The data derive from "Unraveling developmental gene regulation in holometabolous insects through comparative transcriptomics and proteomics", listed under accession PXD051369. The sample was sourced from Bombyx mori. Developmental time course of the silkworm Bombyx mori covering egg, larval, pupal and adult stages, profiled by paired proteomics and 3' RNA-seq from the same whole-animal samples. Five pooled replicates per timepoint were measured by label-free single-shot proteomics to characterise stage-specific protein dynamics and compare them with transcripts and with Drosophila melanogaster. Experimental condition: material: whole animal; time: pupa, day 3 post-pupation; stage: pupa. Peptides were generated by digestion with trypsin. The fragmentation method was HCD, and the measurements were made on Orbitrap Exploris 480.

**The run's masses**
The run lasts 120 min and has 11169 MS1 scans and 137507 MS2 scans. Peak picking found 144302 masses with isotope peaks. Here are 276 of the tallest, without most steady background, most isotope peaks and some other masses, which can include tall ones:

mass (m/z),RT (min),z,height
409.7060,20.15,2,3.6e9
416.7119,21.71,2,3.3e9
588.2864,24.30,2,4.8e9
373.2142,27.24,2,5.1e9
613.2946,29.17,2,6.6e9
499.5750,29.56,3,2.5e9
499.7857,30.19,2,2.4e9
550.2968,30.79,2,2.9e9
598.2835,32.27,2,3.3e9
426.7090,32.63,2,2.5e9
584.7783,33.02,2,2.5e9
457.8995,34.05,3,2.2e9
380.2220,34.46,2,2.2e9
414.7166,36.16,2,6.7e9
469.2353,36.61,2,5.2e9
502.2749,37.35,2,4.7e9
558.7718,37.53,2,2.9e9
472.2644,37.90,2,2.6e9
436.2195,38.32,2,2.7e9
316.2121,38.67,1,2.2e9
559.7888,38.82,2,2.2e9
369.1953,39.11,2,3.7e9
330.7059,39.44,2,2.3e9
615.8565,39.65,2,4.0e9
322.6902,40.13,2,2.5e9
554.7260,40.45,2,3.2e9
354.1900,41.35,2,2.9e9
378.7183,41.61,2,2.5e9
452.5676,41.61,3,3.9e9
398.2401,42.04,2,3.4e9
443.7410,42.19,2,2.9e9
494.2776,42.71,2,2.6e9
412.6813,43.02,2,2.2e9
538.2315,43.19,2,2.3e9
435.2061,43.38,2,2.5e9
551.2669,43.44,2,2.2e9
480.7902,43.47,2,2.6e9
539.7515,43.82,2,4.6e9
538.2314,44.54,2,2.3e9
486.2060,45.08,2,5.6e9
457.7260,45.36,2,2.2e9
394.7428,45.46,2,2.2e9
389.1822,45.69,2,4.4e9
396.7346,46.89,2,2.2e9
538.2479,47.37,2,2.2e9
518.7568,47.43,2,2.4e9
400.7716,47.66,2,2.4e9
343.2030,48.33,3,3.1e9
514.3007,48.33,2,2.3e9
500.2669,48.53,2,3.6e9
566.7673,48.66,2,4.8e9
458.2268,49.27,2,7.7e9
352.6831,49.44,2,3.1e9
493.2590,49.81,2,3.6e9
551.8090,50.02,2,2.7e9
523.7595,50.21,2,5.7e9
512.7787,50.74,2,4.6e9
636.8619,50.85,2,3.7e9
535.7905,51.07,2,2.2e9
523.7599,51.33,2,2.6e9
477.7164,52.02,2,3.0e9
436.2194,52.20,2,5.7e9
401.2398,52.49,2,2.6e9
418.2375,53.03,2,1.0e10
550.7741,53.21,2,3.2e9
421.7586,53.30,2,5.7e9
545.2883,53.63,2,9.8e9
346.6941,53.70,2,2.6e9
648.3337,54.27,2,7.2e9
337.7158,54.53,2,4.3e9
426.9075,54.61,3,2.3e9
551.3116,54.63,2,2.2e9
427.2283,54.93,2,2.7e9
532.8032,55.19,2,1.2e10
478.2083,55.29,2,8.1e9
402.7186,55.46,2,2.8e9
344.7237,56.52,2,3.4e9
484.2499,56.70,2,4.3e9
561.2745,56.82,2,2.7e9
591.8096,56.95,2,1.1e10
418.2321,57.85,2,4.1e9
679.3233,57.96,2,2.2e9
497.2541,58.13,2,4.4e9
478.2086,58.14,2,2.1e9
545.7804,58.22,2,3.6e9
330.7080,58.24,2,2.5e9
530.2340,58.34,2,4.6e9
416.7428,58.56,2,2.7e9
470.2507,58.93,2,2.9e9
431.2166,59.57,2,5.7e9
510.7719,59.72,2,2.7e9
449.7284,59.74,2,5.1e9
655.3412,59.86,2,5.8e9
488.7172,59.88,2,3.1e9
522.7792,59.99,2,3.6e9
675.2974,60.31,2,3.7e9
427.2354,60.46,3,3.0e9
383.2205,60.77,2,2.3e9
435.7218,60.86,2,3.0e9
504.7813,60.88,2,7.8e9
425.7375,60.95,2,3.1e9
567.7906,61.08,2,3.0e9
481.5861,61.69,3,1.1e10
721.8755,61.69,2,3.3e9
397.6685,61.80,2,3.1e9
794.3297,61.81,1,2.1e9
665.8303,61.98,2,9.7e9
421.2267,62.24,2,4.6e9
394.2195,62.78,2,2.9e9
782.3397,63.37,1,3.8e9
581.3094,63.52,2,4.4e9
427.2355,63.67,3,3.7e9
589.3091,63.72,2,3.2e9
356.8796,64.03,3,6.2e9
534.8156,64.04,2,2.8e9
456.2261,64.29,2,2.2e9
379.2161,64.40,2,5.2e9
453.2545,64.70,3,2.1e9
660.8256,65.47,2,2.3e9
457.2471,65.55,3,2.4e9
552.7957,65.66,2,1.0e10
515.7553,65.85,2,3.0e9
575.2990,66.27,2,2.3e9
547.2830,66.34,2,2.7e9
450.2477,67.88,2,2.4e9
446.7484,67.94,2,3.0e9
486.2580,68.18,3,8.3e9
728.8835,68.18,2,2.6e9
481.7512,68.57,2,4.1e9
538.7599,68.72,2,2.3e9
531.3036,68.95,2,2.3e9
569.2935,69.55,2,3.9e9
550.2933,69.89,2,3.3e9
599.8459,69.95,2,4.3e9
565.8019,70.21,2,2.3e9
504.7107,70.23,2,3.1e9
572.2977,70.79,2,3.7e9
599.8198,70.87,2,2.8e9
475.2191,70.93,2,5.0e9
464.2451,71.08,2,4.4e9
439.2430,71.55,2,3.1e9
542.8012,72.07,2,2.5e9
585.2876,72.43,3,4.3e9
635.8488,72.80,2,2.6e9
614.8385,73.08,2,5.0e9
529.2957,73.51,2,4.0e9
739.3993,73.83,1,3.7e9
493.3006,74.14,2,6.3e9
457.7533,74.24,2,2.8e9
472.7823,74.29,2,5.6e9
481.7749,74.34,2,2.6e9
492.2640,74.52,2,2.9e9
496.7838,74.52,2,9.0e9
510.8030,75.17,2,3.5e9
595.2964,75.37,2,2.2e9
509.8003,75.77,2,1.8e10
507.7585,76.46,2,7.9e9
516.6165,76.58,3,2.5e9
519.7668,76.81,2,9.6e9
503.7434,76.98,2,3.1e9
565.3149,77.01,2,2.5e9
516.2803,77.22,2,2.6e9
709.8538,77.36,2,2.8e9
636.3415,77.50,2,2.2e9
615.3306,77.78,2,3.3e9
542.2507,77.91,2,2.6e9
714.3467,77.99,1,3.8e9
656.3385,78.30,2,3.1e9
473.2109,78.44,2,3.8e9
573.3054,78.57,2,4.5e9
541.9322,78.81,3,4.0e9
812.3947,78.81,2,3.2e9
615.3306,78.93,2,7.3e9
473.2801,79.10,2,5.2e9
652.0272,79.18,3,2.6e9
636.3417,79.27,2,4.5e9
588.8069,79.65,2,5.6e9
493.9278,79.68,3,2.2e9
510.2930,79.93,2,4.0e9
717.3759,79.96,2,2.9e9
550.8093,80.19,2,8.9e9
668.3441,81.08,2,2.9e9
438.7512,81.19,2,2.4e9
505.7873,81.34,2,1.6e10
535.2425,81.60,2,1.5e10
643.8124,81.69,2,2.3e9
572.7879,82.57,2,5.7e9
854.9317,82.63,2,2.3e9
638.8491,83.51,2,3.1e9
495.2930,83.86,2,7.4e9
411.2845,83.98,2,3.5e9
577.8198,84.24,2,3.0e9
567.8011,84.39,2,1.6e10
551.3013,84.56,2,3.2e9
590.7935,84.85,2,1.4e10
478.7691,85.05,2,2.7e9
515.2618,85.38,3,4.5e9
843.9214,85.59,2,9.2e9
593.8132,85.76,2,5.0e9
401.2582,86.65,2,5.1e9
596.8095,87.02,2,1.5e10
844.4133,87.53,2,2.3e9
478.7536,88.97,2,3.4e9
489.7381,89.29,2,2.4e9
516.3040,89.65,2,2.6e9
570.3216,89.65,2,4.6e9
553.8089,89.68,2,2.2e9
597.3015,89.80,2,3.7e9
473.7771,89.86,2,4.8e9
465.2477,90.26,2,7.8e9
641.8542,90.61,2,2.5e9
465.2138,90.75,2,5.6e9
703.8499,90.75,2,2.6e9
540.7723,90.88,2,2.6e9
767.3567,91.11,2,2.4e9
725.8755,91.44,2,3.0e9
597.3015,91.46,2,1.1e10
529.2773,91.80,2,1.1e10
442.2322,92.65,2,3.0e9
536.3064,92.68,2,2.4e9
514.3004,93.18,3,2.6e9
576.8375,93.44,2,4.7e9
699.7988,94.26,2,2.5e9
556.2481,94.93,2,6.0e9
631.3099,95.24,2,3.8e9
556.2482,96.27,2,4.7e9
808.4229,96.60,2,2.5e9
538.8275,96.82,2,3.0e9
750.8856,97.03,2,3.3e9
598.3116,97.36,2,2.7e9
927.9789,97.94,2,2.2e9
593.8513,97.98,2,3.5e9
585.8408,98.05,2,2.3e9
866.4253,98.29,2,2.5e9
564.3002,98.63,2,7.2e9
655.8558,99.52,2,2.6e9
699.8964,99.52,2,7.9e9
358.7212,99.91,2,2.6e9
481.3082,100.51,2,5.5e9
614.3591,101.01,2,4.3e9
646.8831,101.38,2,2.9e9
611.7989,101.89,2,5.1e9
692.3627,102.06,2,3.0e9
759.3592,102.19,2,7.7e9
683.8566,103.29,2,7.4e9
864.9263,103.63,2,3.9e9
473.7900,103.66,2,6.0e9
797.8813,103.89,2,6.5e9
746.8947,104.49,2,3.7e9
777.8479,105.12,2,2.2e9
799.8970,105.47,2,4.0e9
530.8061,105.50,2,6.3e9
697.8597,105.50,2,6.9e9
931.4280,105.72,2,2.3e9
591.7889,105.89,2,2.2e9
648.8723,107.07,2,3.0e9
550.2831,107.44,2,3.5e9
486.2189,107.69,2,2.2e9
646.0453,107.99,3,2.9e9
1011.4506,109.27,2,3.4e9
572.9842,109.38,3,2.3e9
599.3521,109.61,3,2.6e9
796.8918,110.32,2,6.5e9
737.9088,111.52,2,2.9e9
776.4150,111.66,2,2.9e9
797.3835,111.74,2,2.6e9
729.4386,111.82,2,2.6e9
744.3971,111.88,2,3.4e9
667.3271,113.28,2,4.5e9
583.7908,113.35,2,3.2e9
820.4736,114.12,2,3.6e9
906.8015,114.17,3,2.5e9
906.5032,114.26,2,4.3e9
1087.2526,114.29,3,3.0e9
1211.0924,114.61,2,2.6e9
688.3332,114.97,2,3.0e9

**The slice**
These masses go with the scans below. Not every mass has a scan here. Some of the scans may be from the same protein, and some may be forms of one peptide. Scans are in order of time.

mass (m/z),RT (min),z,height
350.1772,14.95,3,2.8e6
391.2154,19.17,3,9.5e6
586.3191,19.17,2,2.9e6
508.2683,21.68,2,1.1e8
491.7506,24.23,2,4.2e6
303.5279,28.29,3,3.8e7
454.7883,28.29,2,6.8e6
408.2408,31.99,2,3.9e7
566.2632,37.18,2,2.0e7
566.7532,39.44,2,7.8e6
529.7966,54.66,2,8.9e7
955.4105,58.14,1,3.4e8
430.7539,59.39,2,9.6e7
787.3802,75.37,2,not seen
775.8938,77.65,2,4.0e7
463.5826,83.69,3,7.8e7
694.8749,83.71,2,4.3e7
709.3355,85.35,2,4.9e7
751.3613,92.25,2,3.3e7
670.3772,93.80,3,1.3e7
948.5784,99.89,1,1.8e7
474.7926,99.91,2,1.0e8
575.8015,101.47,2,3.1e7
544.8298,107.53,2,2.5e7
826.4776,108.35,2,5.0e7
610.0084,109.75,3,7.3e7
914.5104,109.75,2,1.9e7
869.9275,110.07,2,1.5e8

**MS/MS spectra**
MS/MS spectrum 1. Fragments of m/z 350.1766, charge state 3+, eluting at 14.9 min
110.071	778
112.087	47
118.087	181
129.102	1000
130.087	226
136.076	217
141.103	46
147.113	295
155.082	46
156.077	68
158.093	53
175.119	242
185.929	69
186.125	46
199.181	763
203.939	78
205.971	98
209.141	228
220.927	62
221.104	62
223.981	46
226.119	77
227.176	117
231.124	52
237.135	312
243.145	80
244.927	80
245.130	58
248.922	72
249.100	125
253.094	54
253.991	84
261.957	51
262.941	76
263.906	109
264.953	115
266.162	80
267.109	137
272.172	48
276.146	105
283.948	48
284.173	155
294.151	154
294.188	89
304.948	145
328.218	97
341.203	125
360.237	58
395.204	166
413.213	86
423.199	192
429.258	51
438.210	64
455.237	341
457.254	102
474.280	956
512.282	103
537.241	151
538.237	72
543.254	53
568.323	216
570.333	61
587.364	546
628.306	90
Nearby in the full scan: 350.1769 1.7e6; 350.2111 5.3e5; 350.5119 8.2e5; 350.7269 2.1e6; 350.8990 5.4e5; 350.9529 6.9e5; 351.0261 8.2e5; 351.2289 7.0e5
Suggested sequence: HVGENVEHK
ID confidence: confident, 99%
Protein: Hypoxia up-regulated protein 1 (101746297, A0A1L6UW57)
Fragment annotation: 147.113: y1; 284.173: y2; 413.213: y3; 512.282: y4; 237.135: b2; 294.151: b3; 423.199: b4; 537.241: b5; 129.102: y1-H2O; 130.087: y1-NH3; 395.204: y3-H2O; 276.146: b3-H2O; 209.141: a2; 266.162: a3; 110.071: imm(H)

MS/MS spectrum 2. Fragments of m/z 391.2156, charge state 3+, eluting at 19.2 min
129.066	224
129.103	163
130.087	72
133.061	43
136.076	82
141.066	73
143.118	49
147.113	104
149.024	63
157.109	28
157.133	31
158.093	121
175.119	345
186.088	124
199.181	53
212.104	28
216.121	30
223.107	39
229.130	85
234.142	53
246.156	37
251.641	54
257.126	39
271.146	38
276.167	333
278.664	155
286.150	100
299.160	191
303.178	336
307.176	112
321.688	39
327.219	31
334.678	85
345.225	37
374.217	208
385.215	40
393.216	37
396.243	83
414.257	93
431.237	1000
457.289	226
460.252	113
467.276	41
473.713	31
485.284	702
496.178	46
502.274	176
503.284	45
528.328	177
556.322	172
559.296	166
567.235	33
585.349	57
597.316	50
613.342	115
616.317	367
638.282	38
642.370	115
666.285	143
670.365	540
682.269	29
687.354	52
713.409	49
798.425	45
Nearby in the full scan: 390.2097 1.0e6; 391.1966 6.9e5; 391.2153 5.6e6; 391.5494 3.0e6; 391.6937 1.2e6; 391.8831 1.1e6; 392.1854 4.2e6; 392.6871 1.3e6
Suggested sequence: RAVSAAGGAGAGAR
ID confidence: confident, 99%
Protein: Hypoxia up-regulated protein 1 (101746297, A0A1L6UW57)
Fragment annotation: 175.119: y1; 246.156: y2; 303.178: y3; 374.217: y4; 431.237: y5; 216.121: y5²⁺; 502.274: y6; 251.641: y6²⁺; 559.296: y7; 616.317: y8; 687.354: y9; 485.284: b5; 556.322: b6; 278.664: b6²⁺; 613.342: b7; 307.176: b7²⁺; 670.365: b8; 798.425: b10; 157.109: y1-H2O; 158.093: y1-NH3; 229.130: y2-NH3; 286.150: y3-NH3; 467.276: b5-H2O; 234.142: b5-H2O²⁺; 457.289: a5; 528.328: a6; 585.349: a7; 642.370: a8; 385.215: parent-H2O³⁺; 129.066: internal-AG; 186.088: internal-AGG; 257.126: internal-AAGG

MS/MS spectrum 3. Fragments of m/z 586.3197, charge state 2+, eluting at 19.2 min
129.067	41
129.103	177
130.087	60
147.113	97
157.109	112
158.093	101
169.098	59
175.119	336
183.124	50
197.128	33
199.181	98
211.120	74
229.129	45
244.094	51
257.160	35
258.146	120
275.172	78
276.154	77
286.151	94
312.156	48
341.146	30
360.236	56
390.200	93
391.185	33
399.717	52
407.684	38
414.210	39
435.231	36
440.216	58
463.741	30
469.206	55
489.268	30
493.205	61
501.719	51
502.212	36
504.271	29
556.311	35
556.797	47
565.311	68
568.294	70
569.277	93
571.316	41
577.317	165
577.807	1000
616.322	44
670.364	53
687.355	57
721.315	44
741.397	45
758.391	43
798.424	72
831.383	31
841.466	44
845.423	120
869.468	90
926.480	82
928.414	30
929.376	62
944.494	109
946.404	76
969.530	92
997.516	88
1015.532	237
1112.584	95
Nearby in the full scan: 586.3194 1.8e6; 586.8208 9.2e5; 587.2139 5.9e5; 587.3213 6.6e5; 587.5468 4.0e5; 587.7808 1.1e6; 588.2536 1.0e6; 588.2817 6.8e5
The same neutral mass as scan 2, in a different charge state and at about the same time. The peaks in common include that scan's b6, b8, b10, y1, y8 and y9.
Suggested sequence: RAVSAAGGAGAGAR
ID confidence: confident, 99%
Protein: Hypoxia up-regulated protein 1 (101746297, A0A1L6UW57)
Fragment annotation: 175.119: y1; 616.322: y8; 687.355: y9; 758.391: y10; 845.423: y11; 944.494: y12; 1015.532: y13; 556.311: b6; 670.364: b8; 741.397: b9; 798.424: b10; 399.717: b10²⁺; 869.468: b11; 435.231: b11²⁺; 926.480: b12; 463.741: b12²⁺; 997.516: b13; 157.109: y1-H2O; 158.093: y1-NH3; 229.129: y2-NH3; 286.151: y3-NH3; 414.210: y5-NH3; 211.120: b2-NH3; 841.466: a11; 969.530: a13; 577.317: parent-H2O²⁺; 577.807: parent-NH3²⁺; 129.067: internal-AG; 258.146: internal-AVS

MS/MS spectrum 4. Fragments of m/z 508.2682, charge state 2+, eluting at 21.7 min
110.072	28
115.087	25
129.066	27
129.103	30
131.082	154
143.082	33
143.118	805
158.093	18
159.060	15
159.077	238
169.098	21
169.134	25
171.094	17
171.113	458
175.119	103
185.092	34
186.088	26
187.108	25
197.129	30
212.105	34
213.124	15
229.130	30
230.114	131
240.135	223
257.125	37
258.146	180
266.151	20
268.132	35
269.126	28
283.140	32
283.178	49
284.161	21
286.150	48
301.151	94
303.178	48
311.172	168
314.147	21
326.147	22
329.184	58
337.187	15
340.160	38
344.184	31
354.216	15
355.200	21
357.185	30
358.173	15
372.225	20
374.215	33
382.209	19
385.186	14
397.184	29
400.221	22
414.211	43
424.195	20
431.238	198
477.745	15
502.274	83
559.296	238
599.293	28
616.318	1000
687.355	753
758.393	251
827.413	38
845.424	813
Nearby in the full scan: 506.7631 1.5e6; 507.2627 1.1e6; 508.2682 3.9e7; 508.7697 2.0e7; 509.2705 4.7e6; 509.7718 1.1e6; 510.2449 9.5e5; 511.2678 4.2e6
Compared with scan 3, the neutral mass is about 156.10 Da lighter. Recurring here: scan 3's y1, y8, y9, y10 and y11.
Suggested sequence: AVSAAGGAGAGAR
ID confidence: confident, 99%
Protein: Hypoxia up-regulated protein 1 (101746297, A0A1L6UW57)
Fragment annotation: 175.119: y1; 303.178: y3; 374.215: y4; 431.238: y5; 502.274: y6; 559.296: y7; 616.318: y8; 687.355: y9; 344.184: y9²⁺; 758.393: y10; 845.424: y11; 171.113: b2; 258.146: b3; 329.184: b4; 400.221: b5; 158.093: y1-NH3; 229.130: y2-NH3; 286.150: y3-NH3; 414.211: y5-NH3; 599.293: y8-NH3; 827.413: y11-H2O; 240.135: b3-H2O; 311.172: b4-H2O; 382.209: b5-H2O; 143.118: a2; 372.225: a5; 115.087: internal-AA-CO; 129.066: internal-AG; 131.082: internal-SA-CO; 143.082: internal-AA; 159.077: internal-SA; 169.098: internal-VS-H2O; 186.088: internal-AGG; 187.108: internal-VS; 212.105: internal-SAA-H2O; 230.114: internal-SAA; 257.125: internal-AAGG

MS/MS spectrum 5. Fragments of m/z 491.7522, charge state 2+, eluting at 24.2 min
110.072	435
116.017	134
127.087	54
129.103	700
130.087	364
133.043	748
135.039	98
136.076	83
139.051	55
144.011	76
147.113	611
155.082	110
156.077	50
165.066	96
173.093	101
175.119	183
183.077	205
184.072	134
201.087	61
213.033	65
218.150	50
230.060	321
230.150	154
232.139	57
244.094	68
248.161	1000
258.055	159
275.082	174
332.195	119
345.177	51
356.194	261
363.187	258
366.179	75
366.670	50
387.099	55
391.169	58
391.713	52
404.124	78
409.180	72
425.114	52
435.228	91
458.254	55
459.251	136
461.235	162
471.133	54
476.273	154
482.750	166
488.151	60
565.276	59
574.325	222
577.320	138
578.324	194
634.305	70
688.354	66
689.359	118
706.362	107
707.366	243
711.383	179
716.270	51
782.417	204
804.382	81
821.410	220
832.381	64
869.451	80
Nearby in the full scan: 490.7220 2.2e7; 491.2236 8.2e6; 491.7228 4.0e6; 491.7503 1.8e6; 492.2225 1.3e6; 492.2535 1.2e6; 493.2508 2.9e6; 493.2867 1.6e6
Suggested sequence: none found
Seems to contain ions of: C(cam)NETLDTK (2+, m/z 490.72): 147.113: y1; 248.161: y2; 275.082: b2; 363.187: y3; 404.124: b3; 476.273: y4; 577.320: y5; 706.362: y6

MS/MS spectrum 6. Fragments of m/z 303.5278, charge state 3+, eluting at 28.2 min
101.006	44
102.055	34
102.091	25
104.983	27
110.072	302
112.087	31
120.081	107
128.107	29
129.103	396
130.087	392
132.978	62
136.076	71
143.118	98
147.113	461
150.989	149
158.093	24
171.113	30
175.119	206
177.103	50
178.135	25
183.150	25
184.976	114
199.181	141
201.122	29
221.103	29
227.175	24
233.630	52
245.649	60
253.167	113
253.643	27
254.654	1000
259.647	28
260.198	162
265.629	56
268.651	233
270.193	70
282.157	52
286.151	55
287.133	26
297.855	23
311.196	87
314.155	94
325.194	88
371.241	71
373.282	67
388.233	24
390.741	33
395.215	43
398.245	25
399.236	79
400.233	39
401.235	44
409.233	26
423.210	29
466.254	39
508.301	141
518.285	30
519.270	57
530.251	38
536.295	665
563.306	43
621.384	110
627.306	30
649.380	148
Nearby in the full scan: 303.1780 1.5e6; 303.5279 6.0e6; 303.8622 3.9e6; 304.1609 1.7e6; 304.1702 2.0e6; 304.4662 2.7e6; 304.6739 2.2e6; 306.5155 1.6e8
Suggested sequence: LREHLIK
ID confidence: confident, 99%
Protein: Hypoxia up-regulated protein 1 (101746297, A0A1L6UW57)
Fragment annotation: 147.113: y1; 260.198: y2; 373.282: y3; 398.245: y6²⁺; 270.193: b2; 399.236: b3; 536.295: b4; 268.651: b4²⁺; 649.380: b5; 325.194: b5²⁺; 129.103: y1-H2O; 130.087: y1-NH3; 253.167: b2-NH3; 518.285: b4-H2O; 519.270: b4-NH3; 259.647: b4-H2O²⁺; 371.241: a3; 508.301: a4; 621.384: a5; 297.855: parent-NH3³⁺; 199.181: internal-LI-CO; 227.175: internal-LI; 286.151: internal-RE; 423.210: internal-REH; 102.055: imm(E); 110.072: imm(H); 112.087: imm(R-NH3)

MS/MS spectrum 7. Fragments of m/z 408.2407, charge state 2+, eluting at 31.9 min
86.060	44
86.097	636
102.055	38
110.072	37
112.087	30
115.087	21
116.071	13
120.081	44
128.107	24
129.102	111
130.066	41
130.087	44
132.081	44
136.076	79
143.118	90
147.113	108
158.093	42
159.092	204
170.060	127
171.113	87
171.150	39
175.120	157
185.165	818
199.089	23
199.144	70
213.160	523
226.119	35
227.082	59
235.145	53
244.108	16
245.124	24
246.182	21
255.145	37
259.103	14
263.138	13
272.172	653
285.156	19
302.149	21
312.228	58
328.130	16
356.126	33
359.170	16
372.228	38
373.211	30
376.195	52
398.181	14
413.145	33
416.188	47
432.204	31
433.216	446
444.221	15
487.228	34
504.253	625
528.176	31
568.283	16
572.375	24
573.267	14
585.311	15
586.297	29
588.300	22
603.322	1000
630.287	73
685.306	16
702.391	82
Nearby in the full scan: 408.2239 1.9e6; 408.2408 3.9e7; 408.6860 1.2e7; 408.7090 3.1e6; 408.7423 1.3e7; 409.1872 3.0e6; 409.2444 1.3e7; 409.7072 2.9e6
Suggested sequence: LVVAGGGSR
ID confidence: confident, 99%
Protein: Hypoxia up-regulated protein 1 (101746297, A0A1L6UW57)
Fragment annotation: 175.120: y1; 376.195: y4; 433.216: y5; 504.253: y6; 603.322: y7; 702.391: y8; 213.160: b2; 312.228: b3; 158.093: y1-NH3; 245.124: y2-NH3; 302.149: y3-NH3; 359.170: y4-NH3; 416.188: y5-NH3; 487.228: y6-NH3; 585.311: y7-H2O; 586.297: y7-NH3; 185.165: a2; 143.118: internal-VA-CO; 171.113: internal-VA; 171.150: internal-VV-CO; 199.144: internal-VV; 259.103: internal-GGGS; 285.156: internal-VAGG; 86.097: imm(L/I); 112.087: imm(R-NH3)

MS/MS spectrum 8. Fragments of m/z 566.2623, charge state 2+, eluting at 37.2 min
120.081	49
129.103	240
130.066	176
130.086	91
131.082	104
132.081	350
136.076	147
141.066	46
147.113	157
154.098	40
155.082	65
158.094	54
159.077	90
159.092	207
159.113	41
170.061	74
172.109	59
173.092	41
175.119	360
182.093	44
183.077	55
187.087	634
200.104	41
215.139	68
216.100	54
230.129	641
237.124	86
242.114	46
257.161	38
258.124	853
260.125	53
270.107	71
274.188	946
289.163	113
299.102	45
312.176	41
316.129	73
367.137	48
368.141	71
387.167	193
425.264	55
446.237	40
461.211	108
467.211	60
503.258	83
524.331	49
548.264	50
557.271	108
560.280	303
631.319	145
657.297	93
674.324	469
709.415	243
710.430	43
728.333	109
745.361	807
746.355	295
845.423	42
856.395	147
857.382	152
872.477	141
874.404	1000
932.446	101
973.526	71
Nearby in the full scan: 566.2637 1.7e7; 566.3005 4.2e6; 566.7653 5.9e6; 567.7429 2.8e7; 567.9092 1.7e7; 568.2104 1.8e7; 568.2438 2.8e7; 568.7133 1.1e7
Suggested sequence: AWEANGGGDVR
ID confidence: confident, 99%
Protein: Hypoxia up-regulated protein 1 (101746297, A0A1L6UW57)
Fragment annotation: 175.119: y1; 274.188: y2; 446.237: y4; 503.258: y5; 560.280: y6; 674.324: y7; 745.361: y8; 874.404: y9; 258.124: b2; 387.167: b3; 158.094: y1-NH3; 257.161: y2-NH3; 657.297: y7-NH3; 728.333: y8-NH3; 856.395: y9-H2O; 857.382: y9-NH3; 230.129: a2; 316.129: internal-WE; 159.092: imm(W)
Likely interfering peptide: SATYGQVIHR (2+, m/z 566.30): 159.077: b2; 260.125: b3; 425.264: y3; 524.331: y4; 709.415: y6; 872.477: y7; 973.526: y8

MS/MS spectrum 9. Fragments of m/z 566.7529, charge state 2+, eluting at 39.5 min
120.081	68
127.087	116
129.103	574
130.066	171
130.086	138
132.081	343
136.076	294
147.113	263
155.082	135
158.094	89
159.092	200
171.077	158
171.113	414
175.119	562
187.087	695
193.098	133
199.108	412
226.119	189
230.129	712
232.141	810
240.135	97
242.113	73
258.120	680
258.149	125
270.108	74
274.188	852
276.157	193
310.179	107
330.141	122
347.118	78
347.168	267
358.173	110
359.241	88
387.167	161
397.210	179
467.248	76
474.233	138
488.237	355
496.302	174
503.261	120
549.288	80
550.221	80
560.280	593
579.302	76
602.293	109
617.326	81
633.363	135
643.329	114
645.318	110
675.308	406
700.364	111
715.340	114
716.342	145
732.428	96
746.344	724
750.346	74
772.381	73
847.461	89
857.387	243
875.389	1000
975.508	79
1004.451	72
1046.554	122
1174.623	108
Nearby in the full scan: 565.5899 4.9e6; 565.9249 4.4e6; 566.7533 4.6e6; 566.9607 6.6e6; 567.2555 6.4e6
Compared with scan 8, this peptide measures about 0.98 Da heavier. The peaks in common include scan 8's b3, y1, y2, y5 and y6. Moved by the same mass: that scan's y7 to 675.308, y8 to 746.344, y9 to 875.389.
Suggested sequence: AWEAN(deam)GGGDVR
ID confidence: confident, 99%
Protein: Hypoxia up-regulated protein 1 (101746297, A0A1L6UW57)
Fragment annotation: 175.119: y1; 274.188: y2; 503.261: y5; 560.280: y6; 675.308: y7; 746.344: y8; 875.389: y9; 387.167: b3; 158.094: y1-NH3; 230.129: a2; 159.092: imm(W)

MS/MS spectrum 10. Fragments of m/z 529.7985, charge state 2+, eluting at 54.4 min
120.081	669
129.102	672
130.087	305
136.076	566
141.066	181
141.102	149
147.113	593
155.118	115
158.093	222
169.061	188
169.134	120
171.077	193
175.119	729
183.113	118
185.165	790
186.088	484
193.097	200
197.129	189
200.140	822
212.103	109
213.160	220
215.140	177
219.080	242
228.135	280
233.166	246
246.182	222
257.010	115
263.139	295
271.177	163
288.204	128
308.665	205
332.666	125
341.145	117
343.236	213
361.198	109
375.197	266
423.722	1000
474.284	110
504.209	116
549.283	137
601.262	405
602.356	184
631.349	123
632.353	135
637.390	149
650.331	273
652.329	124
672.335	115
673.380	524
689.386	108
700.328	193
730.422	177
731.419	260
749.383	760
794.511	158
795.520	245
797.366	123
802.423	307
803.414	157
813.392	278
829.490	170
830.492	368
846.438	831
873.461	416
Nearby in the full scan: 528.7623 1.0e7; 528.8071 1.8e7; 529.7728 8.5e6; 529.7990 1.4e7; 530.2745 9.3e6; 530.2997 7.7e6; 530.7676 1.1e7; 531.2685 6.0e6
Suggested sequence: VLPPYNEVK
ID confidence: likely, 80%
Protein: UDP-glucuronosyltransferase (692593, Q8WPG4), if the peptide is right
Fragment annotation: 147.113: y1; 246.182: y2; 652.329: y5; 749.383: y6; 375.197: y6²⁺; 846.438: y7; 423.722: y7²⁺; 213.160: b2; 129.102: y1-H2O; 130.087: y1-NH3; 185.165: a2; 504.209: internal-PYNE; 601.262: internal-PPYNE; 700.328: internal-PPYNEV; 136.076: imm(Y)
Likely interfering peptide: ANAEAQLWR (2+, m/z 529.77): 175.119: y1; 186.088: b2; 361.198: y2; 474.284: y3; 673.380: y5; 802.423: y6; 873.461: y7

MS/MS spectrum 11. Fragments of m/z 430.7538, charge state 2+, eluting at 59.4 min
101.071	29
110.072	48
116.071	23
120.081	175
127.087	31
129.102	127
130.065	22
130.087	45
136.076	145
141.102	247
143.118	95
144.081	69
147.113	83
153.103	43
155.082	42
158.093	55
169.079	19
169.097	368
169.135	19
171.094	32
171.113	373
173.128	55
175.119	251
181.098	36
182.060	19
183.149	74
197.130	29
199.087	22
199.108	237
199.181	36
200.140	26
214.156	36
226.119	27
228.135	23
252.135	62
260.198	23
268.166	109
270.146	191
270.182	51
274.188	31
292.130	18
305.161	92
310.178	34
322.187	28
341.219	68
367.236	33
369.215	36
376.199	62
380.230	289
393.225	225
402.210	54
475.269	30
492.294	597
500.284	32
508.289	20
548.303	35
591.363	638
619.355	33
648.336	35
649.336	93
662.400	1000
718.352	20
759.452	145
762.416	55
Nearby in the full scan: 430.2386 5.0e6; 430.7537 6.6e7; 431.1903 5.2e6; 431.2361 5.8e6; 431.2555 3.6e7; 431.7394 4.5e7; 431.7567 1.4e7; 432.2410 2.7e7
Suggested sequence: TPAVVAFR
ID confidence: confident, 99%
Protein: Hypoxia up-regulated protein 1 (101746297, A0A1L6UW57)
Fragment annotation: 175.119: y1; 322.187: y2; 393.225: y3; 492.294: y4; 591.363: y5; 662.400: y6; 759.452: y7; 380.230: y7²⁺; 199.108: b2; 270.146: b3; 369.215: b4; 158.093: y1-NH3; 305.161: y2-NH3; 376.199: y3-NH3; 475.269: y4-NH3; 181.098: b2-H2O; 252.135: b3-H2O; 171.113: a2; 341.219: a4; 141.102: internal-PA-CO; 169.097: internal-PA; 268.166: internal-PAV; 270.182: internal-AVV; 367.236: internal-PAVV; 120.081: imm(F)

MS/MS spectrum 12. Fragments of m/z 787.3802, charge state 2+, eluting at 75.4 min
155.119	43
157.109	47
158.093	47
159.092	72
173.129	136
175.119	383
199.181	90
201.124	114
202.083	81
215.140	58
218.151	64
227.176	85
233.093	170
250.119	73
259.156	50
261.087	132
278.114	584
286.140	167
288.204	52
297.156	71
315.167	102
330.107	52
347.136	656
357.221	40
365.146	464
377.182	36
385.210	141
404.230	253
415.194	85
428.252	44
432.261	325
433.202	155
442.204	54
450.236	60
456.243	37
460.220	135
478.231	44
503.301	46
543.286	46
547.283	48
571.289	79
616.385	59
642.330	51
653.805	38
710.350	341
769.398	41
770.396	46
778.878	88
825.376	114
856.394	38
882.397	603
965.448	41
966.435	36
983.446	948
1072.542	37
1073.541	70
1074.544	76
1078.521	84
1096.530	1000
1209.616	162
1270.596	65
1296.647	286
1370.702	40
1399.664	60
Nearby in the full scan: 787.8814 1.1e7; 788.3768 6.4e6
Suggested sequence: RFPYYEIVESDR
ID confidence: probable, 90%
Protein: Hypoxia up-regulated protein 1 (101746297, A0A1L6UW57)
Fragment annotation: 175.119: y1; 377.182: y3; 1270.596: y10; 856.394: b6; 1399.664: b11; 157.109: y1-H2O; 158.093: y1-NH3; 778.878: parent-NH3²⁺

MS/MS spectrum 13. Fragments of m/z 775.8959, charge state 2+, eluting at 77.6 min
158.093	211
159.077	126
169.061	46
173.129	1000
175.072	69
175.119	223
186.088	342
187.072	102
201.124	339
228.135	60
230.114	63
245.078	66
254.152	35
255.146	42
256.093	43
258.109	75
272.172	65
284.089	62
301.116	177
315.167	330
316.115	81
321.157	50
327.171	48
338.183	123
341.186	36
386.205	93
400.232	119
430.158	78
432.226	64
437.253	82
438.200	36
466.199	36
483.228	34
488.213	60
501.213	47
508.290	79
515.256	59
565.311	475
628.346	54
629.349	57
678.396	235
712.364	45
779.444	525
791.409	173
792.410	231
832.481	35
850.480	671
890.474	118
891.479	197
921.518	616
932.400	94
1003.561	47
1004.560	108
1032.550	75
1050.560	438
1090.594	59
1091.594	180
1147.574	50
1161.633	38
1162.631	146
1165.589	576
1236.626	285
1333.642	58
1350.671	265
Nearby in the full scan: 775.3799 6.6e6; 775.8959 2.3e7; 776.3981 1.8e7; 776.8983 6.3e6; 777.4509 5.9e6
Suggested sequence: SINADEAATLGAVYR
ID confidence: confident, 99%
Protein: Hypoxia up-regulated protein 1 (101746297, A0A1L6UW57)
Fragment annotation: 175.119: y1; 338.183: y2; 437.253: y3; 508.290: y4; 565.311: y5; 678.396: y6; 779.444: y7; 850.480: y8; 921.518: y9; 1050.560: y10; 1165.589: y11; 1236.626: y12; 1350.671: y13; 201.124: b2; 315.167: b3; 386.205: b4; 158.093: y1-NH3; 321.157: y2-NH3; 1032.550: y10-H2O; 1147.574: y11-H2O; 1333.642: y13-NH3; 173.129: a2; 159.077: internal-AD-CO; 186.088: internal-NA; 187.072: internal-AD; 228.135: internal-IN; 245.078: internal-DE; 301.116: internal-NAD; 316.115: internal-ADE; 430.158: internal-NADE

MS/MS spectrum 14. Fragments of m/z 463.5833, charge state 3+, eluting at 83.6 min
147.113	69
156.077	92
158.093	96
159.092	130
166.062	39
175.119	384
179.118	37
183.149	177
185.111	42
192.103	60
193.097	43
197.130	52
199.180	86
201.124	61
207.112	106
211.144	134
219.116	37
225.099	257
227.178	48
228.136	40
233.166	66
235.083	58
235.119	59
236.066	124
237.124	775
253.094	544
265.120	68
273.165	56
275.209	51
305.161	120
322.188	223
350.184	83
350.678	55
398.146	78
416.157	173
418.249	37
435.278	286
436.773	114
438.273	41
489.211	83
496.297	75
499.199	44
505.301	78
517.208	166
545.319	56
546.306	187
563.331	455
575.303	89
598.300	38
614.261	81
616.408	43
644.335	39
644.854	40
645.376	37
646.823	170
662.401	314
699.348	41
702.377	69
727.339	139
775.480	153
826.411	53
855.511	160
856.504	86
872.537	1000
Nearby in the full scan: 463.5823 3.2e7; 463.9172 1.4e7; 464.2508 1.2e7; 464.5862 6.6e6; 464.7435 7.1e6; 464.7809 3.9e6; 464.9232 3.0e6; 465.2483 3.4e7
Suggested sequence: TYDHPLVQLFR
ID confidence: confident, 99%
Protein: Hypoxia up-regulated protein 1 (101746297, A0A1L6UW57)
Fragment annotation: 175.119: y1; 322.188: y2; 435.278: y3; 563.331: y4; 662.401: y5; 775.480: y6; 872.537: y7; 436.773: y7²⁺; 505.301: y8²⁺; 644.335: y10²⁺; 265.120: b2; 517.208: b4; 614.261: b5; 727.339: b6; 826.411: b7; 158.093: y1-NH3; 305.161: y2-NH3; 418.249: y3-NH3; 545.319: y4-H2O; 546.306: y4-NH3; 645.376: y5-NH3; 855.511: y7-NH3; 499.199: b4-H2O; 237.124: a2; 489.211: a4; 699.348: a6; 183.149: internal-PL-CO; 211.144: internal-PL; 225.099: internal-DH-CO; 228.136: internal-VQ; 235.119: internal-HP; 253.094: internal-DH; 416.157: internal-YDH; 438.273: internal-PLVQ

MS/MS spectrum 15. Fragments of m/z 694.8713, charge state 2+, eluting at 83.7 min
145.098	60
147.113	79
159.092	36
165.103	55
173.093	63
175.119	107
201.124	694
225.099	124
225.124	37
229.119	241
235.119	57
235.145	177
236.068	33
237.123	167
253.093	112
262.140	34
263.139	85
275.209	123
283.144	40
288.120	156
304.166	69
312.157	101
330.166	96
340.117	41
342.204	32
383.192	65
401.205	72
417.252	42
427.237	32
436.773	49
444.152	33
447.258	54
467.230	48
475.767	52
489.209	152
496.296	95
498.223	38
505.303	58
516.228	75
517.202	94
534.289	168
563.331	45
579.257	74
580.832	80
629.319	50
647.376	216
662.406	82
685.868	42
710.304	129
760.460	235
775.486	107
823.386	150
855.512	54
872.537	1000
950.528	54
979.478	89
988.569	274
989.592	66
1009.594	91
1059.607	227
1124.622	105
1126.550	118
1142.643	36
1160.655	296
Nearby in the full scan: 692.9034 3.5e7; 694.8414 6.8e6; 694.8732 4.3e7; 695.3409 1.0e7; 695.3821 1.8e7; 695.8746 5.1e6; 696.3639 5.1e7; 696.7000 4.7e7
Same neutral mass as scan 14, in a different charge state and at about the same time. Recurring here: scan 14's b4, y1, y4, y5, y6, y7, y7²⁺ and y8²⁺.
Suggested sequence: TYDHPLVQLFR
ID confidence: confident, 99%
Protein: Hypoxia up-regulated protein 1 (101746297, A0A1L6UW57)
Fragment annotation: 175.119: y1; 563.331: y4; 662.406: y5; 775.486: y6; 872.537: y7; 436.773: y7²⁺; 1009.594: y8; 505.303: y8²⁺; 1124.622: y9; 517.202: b4; 855.512: y7-NH3; 237.123: a2; 489.209: a4; 685.868: parent-H2O²⁺

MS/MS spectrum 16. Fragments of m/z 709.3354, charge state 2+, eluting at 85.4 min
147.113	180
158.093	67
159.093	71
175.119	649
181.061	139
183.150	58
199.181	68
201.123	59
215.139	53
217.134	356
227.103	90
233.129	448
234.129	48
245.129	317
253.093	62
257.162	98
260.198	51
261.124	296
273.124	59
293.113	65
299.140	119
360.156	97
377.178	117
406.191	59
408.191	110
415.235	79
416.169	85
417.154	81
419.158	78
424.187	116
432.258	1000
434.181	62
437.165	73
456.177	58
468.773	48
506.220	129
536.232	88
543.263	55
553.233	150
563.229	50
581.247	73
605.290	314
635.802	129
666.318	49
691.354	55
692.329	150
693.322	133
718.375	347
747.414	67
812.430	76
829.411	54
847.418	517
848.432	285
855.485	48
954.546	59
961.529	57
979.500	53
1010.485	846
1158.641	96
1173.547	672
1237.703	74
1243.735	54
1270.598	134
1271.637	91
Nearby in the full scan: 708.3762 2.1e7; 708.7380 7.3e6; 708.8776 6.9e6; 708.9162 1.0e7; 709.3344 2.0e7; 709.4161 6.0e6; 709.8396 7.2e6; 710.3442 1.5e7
Against scan 12, this peptide measures about 156.09 Da lighter. Recurring here: that scan's y1, y3 and y10.
Suggested sequence: FPYYEIVESDR
ID confidence: confident, 99%
Protein: Hypoxia up-regulated protein 1 (101746297, A0A1L6UW57)
Fragment annotation: 175.119: y1; 377.178: y3; 506.220: y4; 605.290: y5; 718.375: y6; 847.418: y7; 1010.485: y8; 1173.547: y9; 1270.598: y10; 635.802: y10²⁺; 245.129: b2; 408.191: b3; 158.093: y1-NH3; 273.124: y2-NH3; 360.156: y3-NH3; 829.411: y7-H2O; 217.134: a2; 233.129: internal-PY-CO; 261.124: internal-PY; 293.113: internal-YE; 424.187: internal-PYY; 456.177: internal-YYE; 553.233: internal-PYYE; 666.318: internal-PYYEI

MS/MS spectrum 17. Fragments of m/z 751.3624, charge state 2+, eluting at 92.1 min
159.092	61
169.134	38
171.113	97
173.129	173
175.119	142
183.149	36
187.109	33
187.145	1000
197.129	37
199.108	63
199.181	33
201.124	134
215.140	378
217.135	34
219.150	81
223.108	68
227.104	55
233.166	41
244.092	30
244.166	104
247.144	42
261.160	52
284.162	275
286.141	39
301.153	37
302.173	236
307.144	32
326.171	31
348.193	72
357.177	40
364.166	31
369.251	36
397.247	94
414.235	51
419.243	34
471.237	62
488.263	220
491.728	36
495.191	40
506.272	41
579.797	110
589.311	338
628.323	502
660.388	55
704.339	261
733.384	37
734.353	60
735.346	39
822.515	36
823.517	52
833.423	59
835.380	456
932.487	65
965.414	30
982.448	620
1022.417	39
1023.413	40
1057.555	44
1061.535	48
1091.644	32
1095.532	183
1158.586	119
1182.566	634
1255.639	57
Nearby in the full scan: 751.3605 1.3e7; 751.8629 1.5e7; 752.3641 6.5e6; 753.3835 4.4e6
Suggested sequence: no reliable match
Seems to contain ions of: VFPPEVVEQLGC(cam)K (2+, m/z 751.40): 247.144: b2; 307.144: y2; 364.166: y3; 734.353: y6; 833.423: y7; 932.487: y8; 1061.535: y9; 1158.586: y10; 1255.639: y11

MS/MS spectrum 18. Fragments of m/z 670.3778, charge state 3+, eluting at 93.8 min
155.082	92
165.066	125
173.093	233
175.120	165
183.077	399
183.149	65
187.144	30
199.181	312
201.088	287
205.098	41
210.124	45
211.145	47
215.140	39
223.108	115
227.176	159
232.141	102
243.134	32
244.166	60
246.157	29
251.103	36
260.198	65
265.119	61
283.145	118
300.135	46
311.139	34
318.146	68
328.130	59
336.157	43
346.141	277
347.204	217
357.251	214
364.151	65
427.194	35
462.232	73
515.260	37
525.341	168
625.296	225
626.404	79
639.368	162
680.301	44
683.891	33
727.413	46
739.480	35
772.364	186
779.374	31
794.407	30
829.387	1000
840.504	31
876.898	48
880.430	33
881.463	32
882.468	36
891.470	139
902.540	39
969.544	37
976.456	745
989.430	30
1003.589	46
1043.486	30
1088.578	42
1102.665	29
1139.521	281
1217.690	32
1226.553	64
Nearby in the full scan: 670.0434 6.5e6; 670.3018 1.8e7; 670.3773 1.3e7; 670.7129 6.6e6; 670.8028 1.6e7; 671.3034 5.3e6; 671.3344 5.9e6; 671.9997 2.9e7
Suggested sequence: LLLEANHDVTYLTPAPLK selected as M+1
ID confidence: confident, 99%
Protein: UDP-glucuronosyltransferase (692593, Q8WPG4)
Fragment annotation: 260.198: y2; 357.251: y3; 525.341: y5; 739.480: y7; 902.540: y8; 1003.589: y9; 1102.665: y10; 1217.690: y11; 891.470: y16²⁺; 227.176: b2; 882.468: y16-H2O²⁺; 1088.578: b10-H2O; 199.181: a2

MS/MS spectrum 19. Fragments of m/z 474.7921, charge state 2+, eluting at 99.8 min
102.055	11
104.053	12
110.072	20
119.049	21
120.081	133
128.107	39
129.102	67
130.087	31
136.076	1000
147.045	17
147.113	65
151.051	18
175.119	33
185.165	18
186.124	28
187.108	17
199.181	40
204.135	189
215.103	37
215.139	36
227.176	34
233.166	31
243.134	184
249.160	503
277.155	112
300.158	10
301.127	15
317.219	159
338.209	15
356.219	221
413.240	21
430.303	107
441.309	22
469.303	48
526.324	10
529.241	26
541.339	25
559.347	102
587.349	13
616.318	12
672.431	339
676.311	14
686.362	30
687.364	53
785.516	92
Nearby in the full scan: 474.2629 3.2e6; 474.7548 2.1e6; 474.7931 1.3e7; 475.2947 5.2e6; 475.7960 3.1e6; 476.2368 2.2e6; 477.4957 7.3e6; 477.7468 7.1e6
Suggested sequence: YLLELLGK
ID confidence: confident, 99%
Protein: Hypoxia up-regulated protein 1 (101746297, A0A1L6UW57)
Fragment annotation: 147.113: y1; 204.135: y2; 317.219: y3; 430.303: y4; 559.347: y5; 672.431: y6; 785.516: y7; 277.155: b2; 129.102: y1-H2O; 130.087: y1-NH3; 186.124: y2-H2O; 187.108: y2-NH3; 541.339: y5-H2O; 249.160: a2; 199.181: internal-LL-CO; 215.139: internal-LE-CO; 227.176: internal-LL; 243.134: internal-LE; 338.209: internal-LLE-H2O; 356.219: internal-LLE; 413.240: internal-ELLG; 469.303: internal-LLEL; 102.055: imm(E); 136.076: imm(Y)

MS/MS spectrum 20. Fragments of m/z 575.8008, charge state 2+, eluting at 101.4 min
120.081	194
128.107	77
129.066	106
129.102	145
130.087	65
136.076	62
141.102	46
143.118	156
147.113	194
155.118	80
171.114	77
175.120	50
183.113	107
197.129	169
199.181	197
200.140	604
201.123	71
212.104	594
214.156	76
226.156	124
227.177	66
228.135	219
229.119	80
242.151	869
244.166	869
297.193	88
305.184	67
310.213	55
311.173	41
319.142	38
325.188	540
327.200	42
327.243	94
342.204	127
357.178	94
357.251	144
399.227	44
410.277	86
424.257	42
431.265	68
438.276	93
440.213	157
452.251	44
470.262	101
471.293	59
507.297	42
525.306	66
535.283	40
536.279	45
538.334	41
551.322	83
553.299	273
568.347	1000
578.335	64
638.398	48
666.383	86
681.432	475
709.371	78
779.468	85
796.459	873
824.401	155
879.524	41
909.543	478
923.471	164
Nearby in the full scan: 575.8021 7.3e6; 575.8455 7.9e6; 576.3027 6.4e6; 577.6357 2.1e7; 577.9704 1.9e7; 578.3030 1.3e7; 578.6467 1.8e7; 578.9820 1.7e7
Suggested sequence: NLVDMFGNLK
ID confidence: confident, 99%
Protein: UDP-glucuronosyltransferase (692593, Q8WPG4)
Fragment annotation: 147.113: y1; 431.265: y4; 578.335: y5; 709.371: y6; 824.401: y7; 923.471: y8; 228.135: b2; 327.200: b3; 129.102: y1-H2O; 130.087: y1-NH3; 200.140: a2; 120.081: imm(F)

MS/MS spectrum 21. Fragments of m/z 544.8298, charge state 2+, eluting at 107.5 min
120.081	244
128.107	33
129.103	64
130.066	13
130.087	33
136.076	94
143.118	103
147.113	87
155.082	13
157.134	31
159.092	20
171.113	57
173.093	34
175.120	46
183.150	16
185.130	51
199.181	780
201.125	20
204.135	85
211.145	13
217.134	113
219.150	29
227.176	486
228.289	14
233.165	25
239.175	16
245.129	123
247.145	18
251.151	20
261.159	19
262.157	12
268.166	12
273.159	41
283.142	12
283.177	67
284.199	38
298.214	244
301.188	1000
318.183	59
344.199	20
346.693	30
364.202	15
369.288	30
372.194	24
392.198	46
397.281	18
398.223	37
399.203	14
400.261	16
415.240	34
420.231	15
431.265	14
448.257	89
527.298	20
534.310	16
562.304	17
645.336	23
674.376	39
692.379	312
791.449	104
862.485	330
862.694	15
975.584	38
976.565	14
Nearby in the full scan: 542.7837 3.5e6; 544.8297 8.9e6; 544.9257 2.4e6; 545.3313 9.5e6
Suggested sequence: LLAVFPFPGK
ID confidence: confident, 99%
Protein: UDP-glucuronosyltransferase (692593, Q8WPG4)
Fragment annotation: 147.113: y1; 204.135: y2; 301.188: y3; 448.257: y4; 273.159: y5²⁺; 692.379: y6; 346.693: y6²⁺; 791.449: y7; 862.485: y8; 227.176: b2; 298.214: b3; 397.281: b4; 129.103: y1-H2O; 130.087: y1-NH3; 283.177: y3-H2O; 199.181: a2; 369.288: a4; 143.118: internal-AV-CO; 155.082: internal-PG; 157.134: internal-LA-CO; 171.113: internal-AV; 185.130: internal-LA; 217.134: internal-FP-CO; 219.150: internal-VF-CO; 245.129: internal-FP; 247.145: internal-VF; 284.199: internal-LAV; 318.183: internal-AVF; 344.199: internal-VFP; 392.198: internal-FPF; 399.203: internal-PFPG; 431.265: internal-LAVF; 120.081: imm(F)

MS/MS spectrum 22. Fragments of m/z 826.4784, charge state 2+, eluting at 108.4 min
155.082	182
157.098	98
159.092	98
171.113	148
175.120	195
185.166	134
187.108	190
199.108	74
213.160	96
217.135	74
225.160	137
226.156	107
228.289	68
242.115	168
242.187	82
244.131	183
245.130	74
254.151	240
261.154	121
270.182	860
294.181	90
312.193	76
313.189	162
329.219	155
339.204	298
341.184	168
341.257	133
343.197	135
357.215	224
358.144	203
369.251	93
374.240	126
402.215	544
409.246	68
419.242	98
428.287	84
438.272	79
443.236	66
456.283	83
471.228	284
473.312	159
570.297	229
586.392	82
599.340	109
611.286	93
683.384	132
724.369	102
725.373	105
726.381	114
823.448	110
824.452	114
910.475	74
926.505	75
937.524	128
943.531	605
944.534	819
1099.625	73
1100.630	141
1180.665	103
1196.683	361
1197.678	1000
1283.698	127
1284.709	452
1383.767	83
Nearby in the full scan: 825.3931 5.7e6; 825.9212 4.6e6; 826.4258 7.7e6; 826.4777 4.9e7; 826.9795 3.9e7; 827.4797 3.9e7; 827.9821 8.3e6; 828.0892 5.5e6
Suggested sequence: VGIVSPGVPMEIVLNK
ID confidence: confident, 99%
Protein: Hypoxia up-regulated protein 1 (101746297, A0A1L6UW57)
Fragment annotation: 261.154: y2; 374.240: y3; 473.312: y4; 586.392: y5; 943.531: y8; 1099.625: y10; 1196.683: y11; 1283.698: y12; 157.098: b2; 270.182: b3; 369.251: b4; 456.283: b5; 937.524: b10; 244.131: y2-NH3; 357.215: y3-NH3; 926.505: y8-NH3; 683.384: y13-NH3²⁺; 438.272: b5-H2O; 242.187: a3; 341.257: a4; 428.287: a5; 242.115: internal-SPG; 254.151: internal-PGV; 341.184: internal-VSPG; 358.144: internal-PME; 471.228: internal-PMEI; 570.297: internal-PMEIV; 611.286: internal-PGVPME

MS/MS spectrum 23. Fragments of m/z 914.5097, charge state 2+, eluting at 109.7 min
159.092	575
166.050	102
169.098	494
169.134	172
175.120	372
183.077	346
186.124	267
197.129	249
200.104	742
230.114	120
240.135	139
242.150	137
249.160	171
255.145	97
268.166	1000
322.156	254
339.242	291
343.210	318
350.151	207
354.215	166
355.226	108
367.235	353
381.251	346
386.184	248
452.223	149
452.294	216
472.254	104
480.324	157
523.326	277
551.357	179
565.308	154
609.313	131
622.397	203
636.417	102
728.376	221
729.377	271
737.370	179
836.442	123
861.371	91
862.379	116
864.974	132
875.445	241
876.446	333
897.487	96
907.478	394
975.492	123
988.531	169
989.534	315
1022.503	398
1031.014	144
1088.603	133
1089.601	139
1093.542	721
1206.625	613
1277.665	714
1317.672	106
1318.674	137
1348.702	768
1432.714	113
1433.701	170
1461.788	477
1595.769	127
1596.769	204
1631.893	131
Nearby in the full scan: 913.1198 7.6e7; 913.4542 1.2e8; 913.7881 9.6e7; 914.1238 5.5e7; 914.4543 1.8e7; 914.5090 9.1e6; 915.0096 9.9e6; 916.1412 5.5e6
Suggested sequence: VPAVLAALADAVQHEPAR
ID confidence: confident, 99%
Protein: Hypoxia up-regulated protein 1 (101746297, A0A1L6UW57)
Fragment annotation: 175.120: y1; 343.210: y3; 472.254: y4; 609.313: y5; 737.370: y6; 836.442: y7; 907.478: y8; 1022.503: y9; 1093.542: y10; 1206.625: y11; 1277.665: y12; 1348.702: y13; 1461.788: y14; 1631.893: y16; 864.974: y17²⁺; 197.129: b2; 268.166: b3; 367.235: b4; 480.324: b5; 551.357: b6; 622.397: b7; 169.134: a2; 339.242: a4; 169.098: internal-PA; 381.251: internal-PAVL; 523.326: internal-PAVLAA

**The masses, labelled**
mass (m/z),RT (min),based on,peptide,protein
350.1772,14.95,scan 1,HVGENVEHK,Hypoxia up-regulated protein 1 (A0A1L6UW57)
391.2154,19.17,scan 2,RAVSAAGGAGAGAR,Hypoxia up-regulated protein 1 (A0A1L6UW57)
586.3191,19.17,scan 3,RAVSAAGGAGAGAR,Hypoxia up-regulated protein 1 (A0A1L6UW57)
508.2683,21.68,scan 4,AVSAAGGAGAGAR,Hypoxia up-regulated protein 1 (A0A1L6UW57)
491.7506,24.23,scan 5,unlabelled,-
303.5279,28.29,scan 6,LREHLIK,Hypoxia up-regulated protein 1 (A0A1L6UW57)
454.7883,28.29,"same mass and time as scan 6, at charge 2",LREHLIK,Hypoxia up-regulated protein 1 (A0A1L6UW57)
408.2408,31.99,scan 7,LVVAGGGSR,Hypoxia up-regulated protein 1 (A0A1L6UW57)
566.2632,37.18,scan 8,AWEANGGGDVR,Hypoxia up-regulated protein 1 (A0A1L6UW57)
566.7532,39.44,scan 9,AWEAN(deam)GGGDVR,Hypoxia up-regulated protein 1 (A0A1L6UW57)
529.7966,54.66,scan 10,VLPPYNEVK (uncertain),"UDP-glucuronosyltransferase (Q8WPG4), if the peptide is right"
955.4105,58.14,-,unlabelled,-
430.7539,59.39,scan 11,TPAVVAFR,Hypoxia up-regulated protein 1 (A0A1L6UW57)
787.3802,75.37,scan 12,RFPYYEIVESDR,Hypoxia up-regulated protein 1 (A0A1L6UW57)
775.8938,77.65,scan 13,SINADEAATLGAVYR,Hypoxia up-regulated protein 1 (A0A1L6UW57)
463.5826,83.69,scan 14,TYDHPLVQLFR,Hypoxia up-regulated protein 1 (A0A1L6UW57)
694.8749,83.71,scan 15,TYDHPLVQLFR,Hypoxia up-regulated protein 1 (A0A1L6UW57)
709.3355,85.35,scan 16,FPYYEIVESDR,Hypoxia up-regulated protein 1 (A0A1L6UW57)
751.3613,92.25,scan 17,unlabelled,-
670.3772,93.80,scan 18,LLLEANHDVTYLTPAPLK selected as M+1,UDP-glucuronosyltransferase (Q8WPG4)
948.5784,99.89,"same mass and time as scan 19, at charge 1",YLLELLGK,Hypoxia up-regulated protein 1 (A0A1L6UW57)
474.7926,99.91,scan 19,YLLELLGK,Hypoxia up-regulated protein 1 (A0A1L6UW57)
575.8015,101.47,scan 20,NLVDMFGNLK,UDP-glucuronosyltransferase (Q8WPG4)
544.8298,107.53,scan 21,LLAVFPFPGK,UDP-glucuronosyltransferase (Q8WPG4)
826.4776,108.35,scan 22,VGIVSPGVPMEIVLNK,Hypoxia up-regulated protein 1 (A0A1L6UW57)
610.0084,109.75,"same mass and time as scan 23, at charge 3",VPAVLAALADAVQHEPAR,Hypoxia up-regulated protein 1 (A0A1L6UW57)
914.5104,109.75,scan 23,VPAVLAALADAVQHEPAR,Hypoxia up-regulated protein 1 (A0A1L6UW57)
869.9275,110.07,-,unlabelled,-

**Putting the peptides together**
- Scans 1, 2, 3, 4, 6, 7, 8, 9, 11, 12, 13, 14, 15, 16, 19, 22 and 23: 14 peptides of Hypoxia up-regulated protein 1 (101746297, A0A1L6UW57). These scans cover residues 41-56, 62-69, 93-111, 113-124, 275-292, 357-412 and 516-524 of its 914 residues.
- Scans 18, 20 and 21: 3 peptides of UDP-glucuronosyltransferase (692593, Q8WPG4). These scans cover residues 19-28, 40-57 and 314-323 of its 520 residues. Scan 10 may belong here too.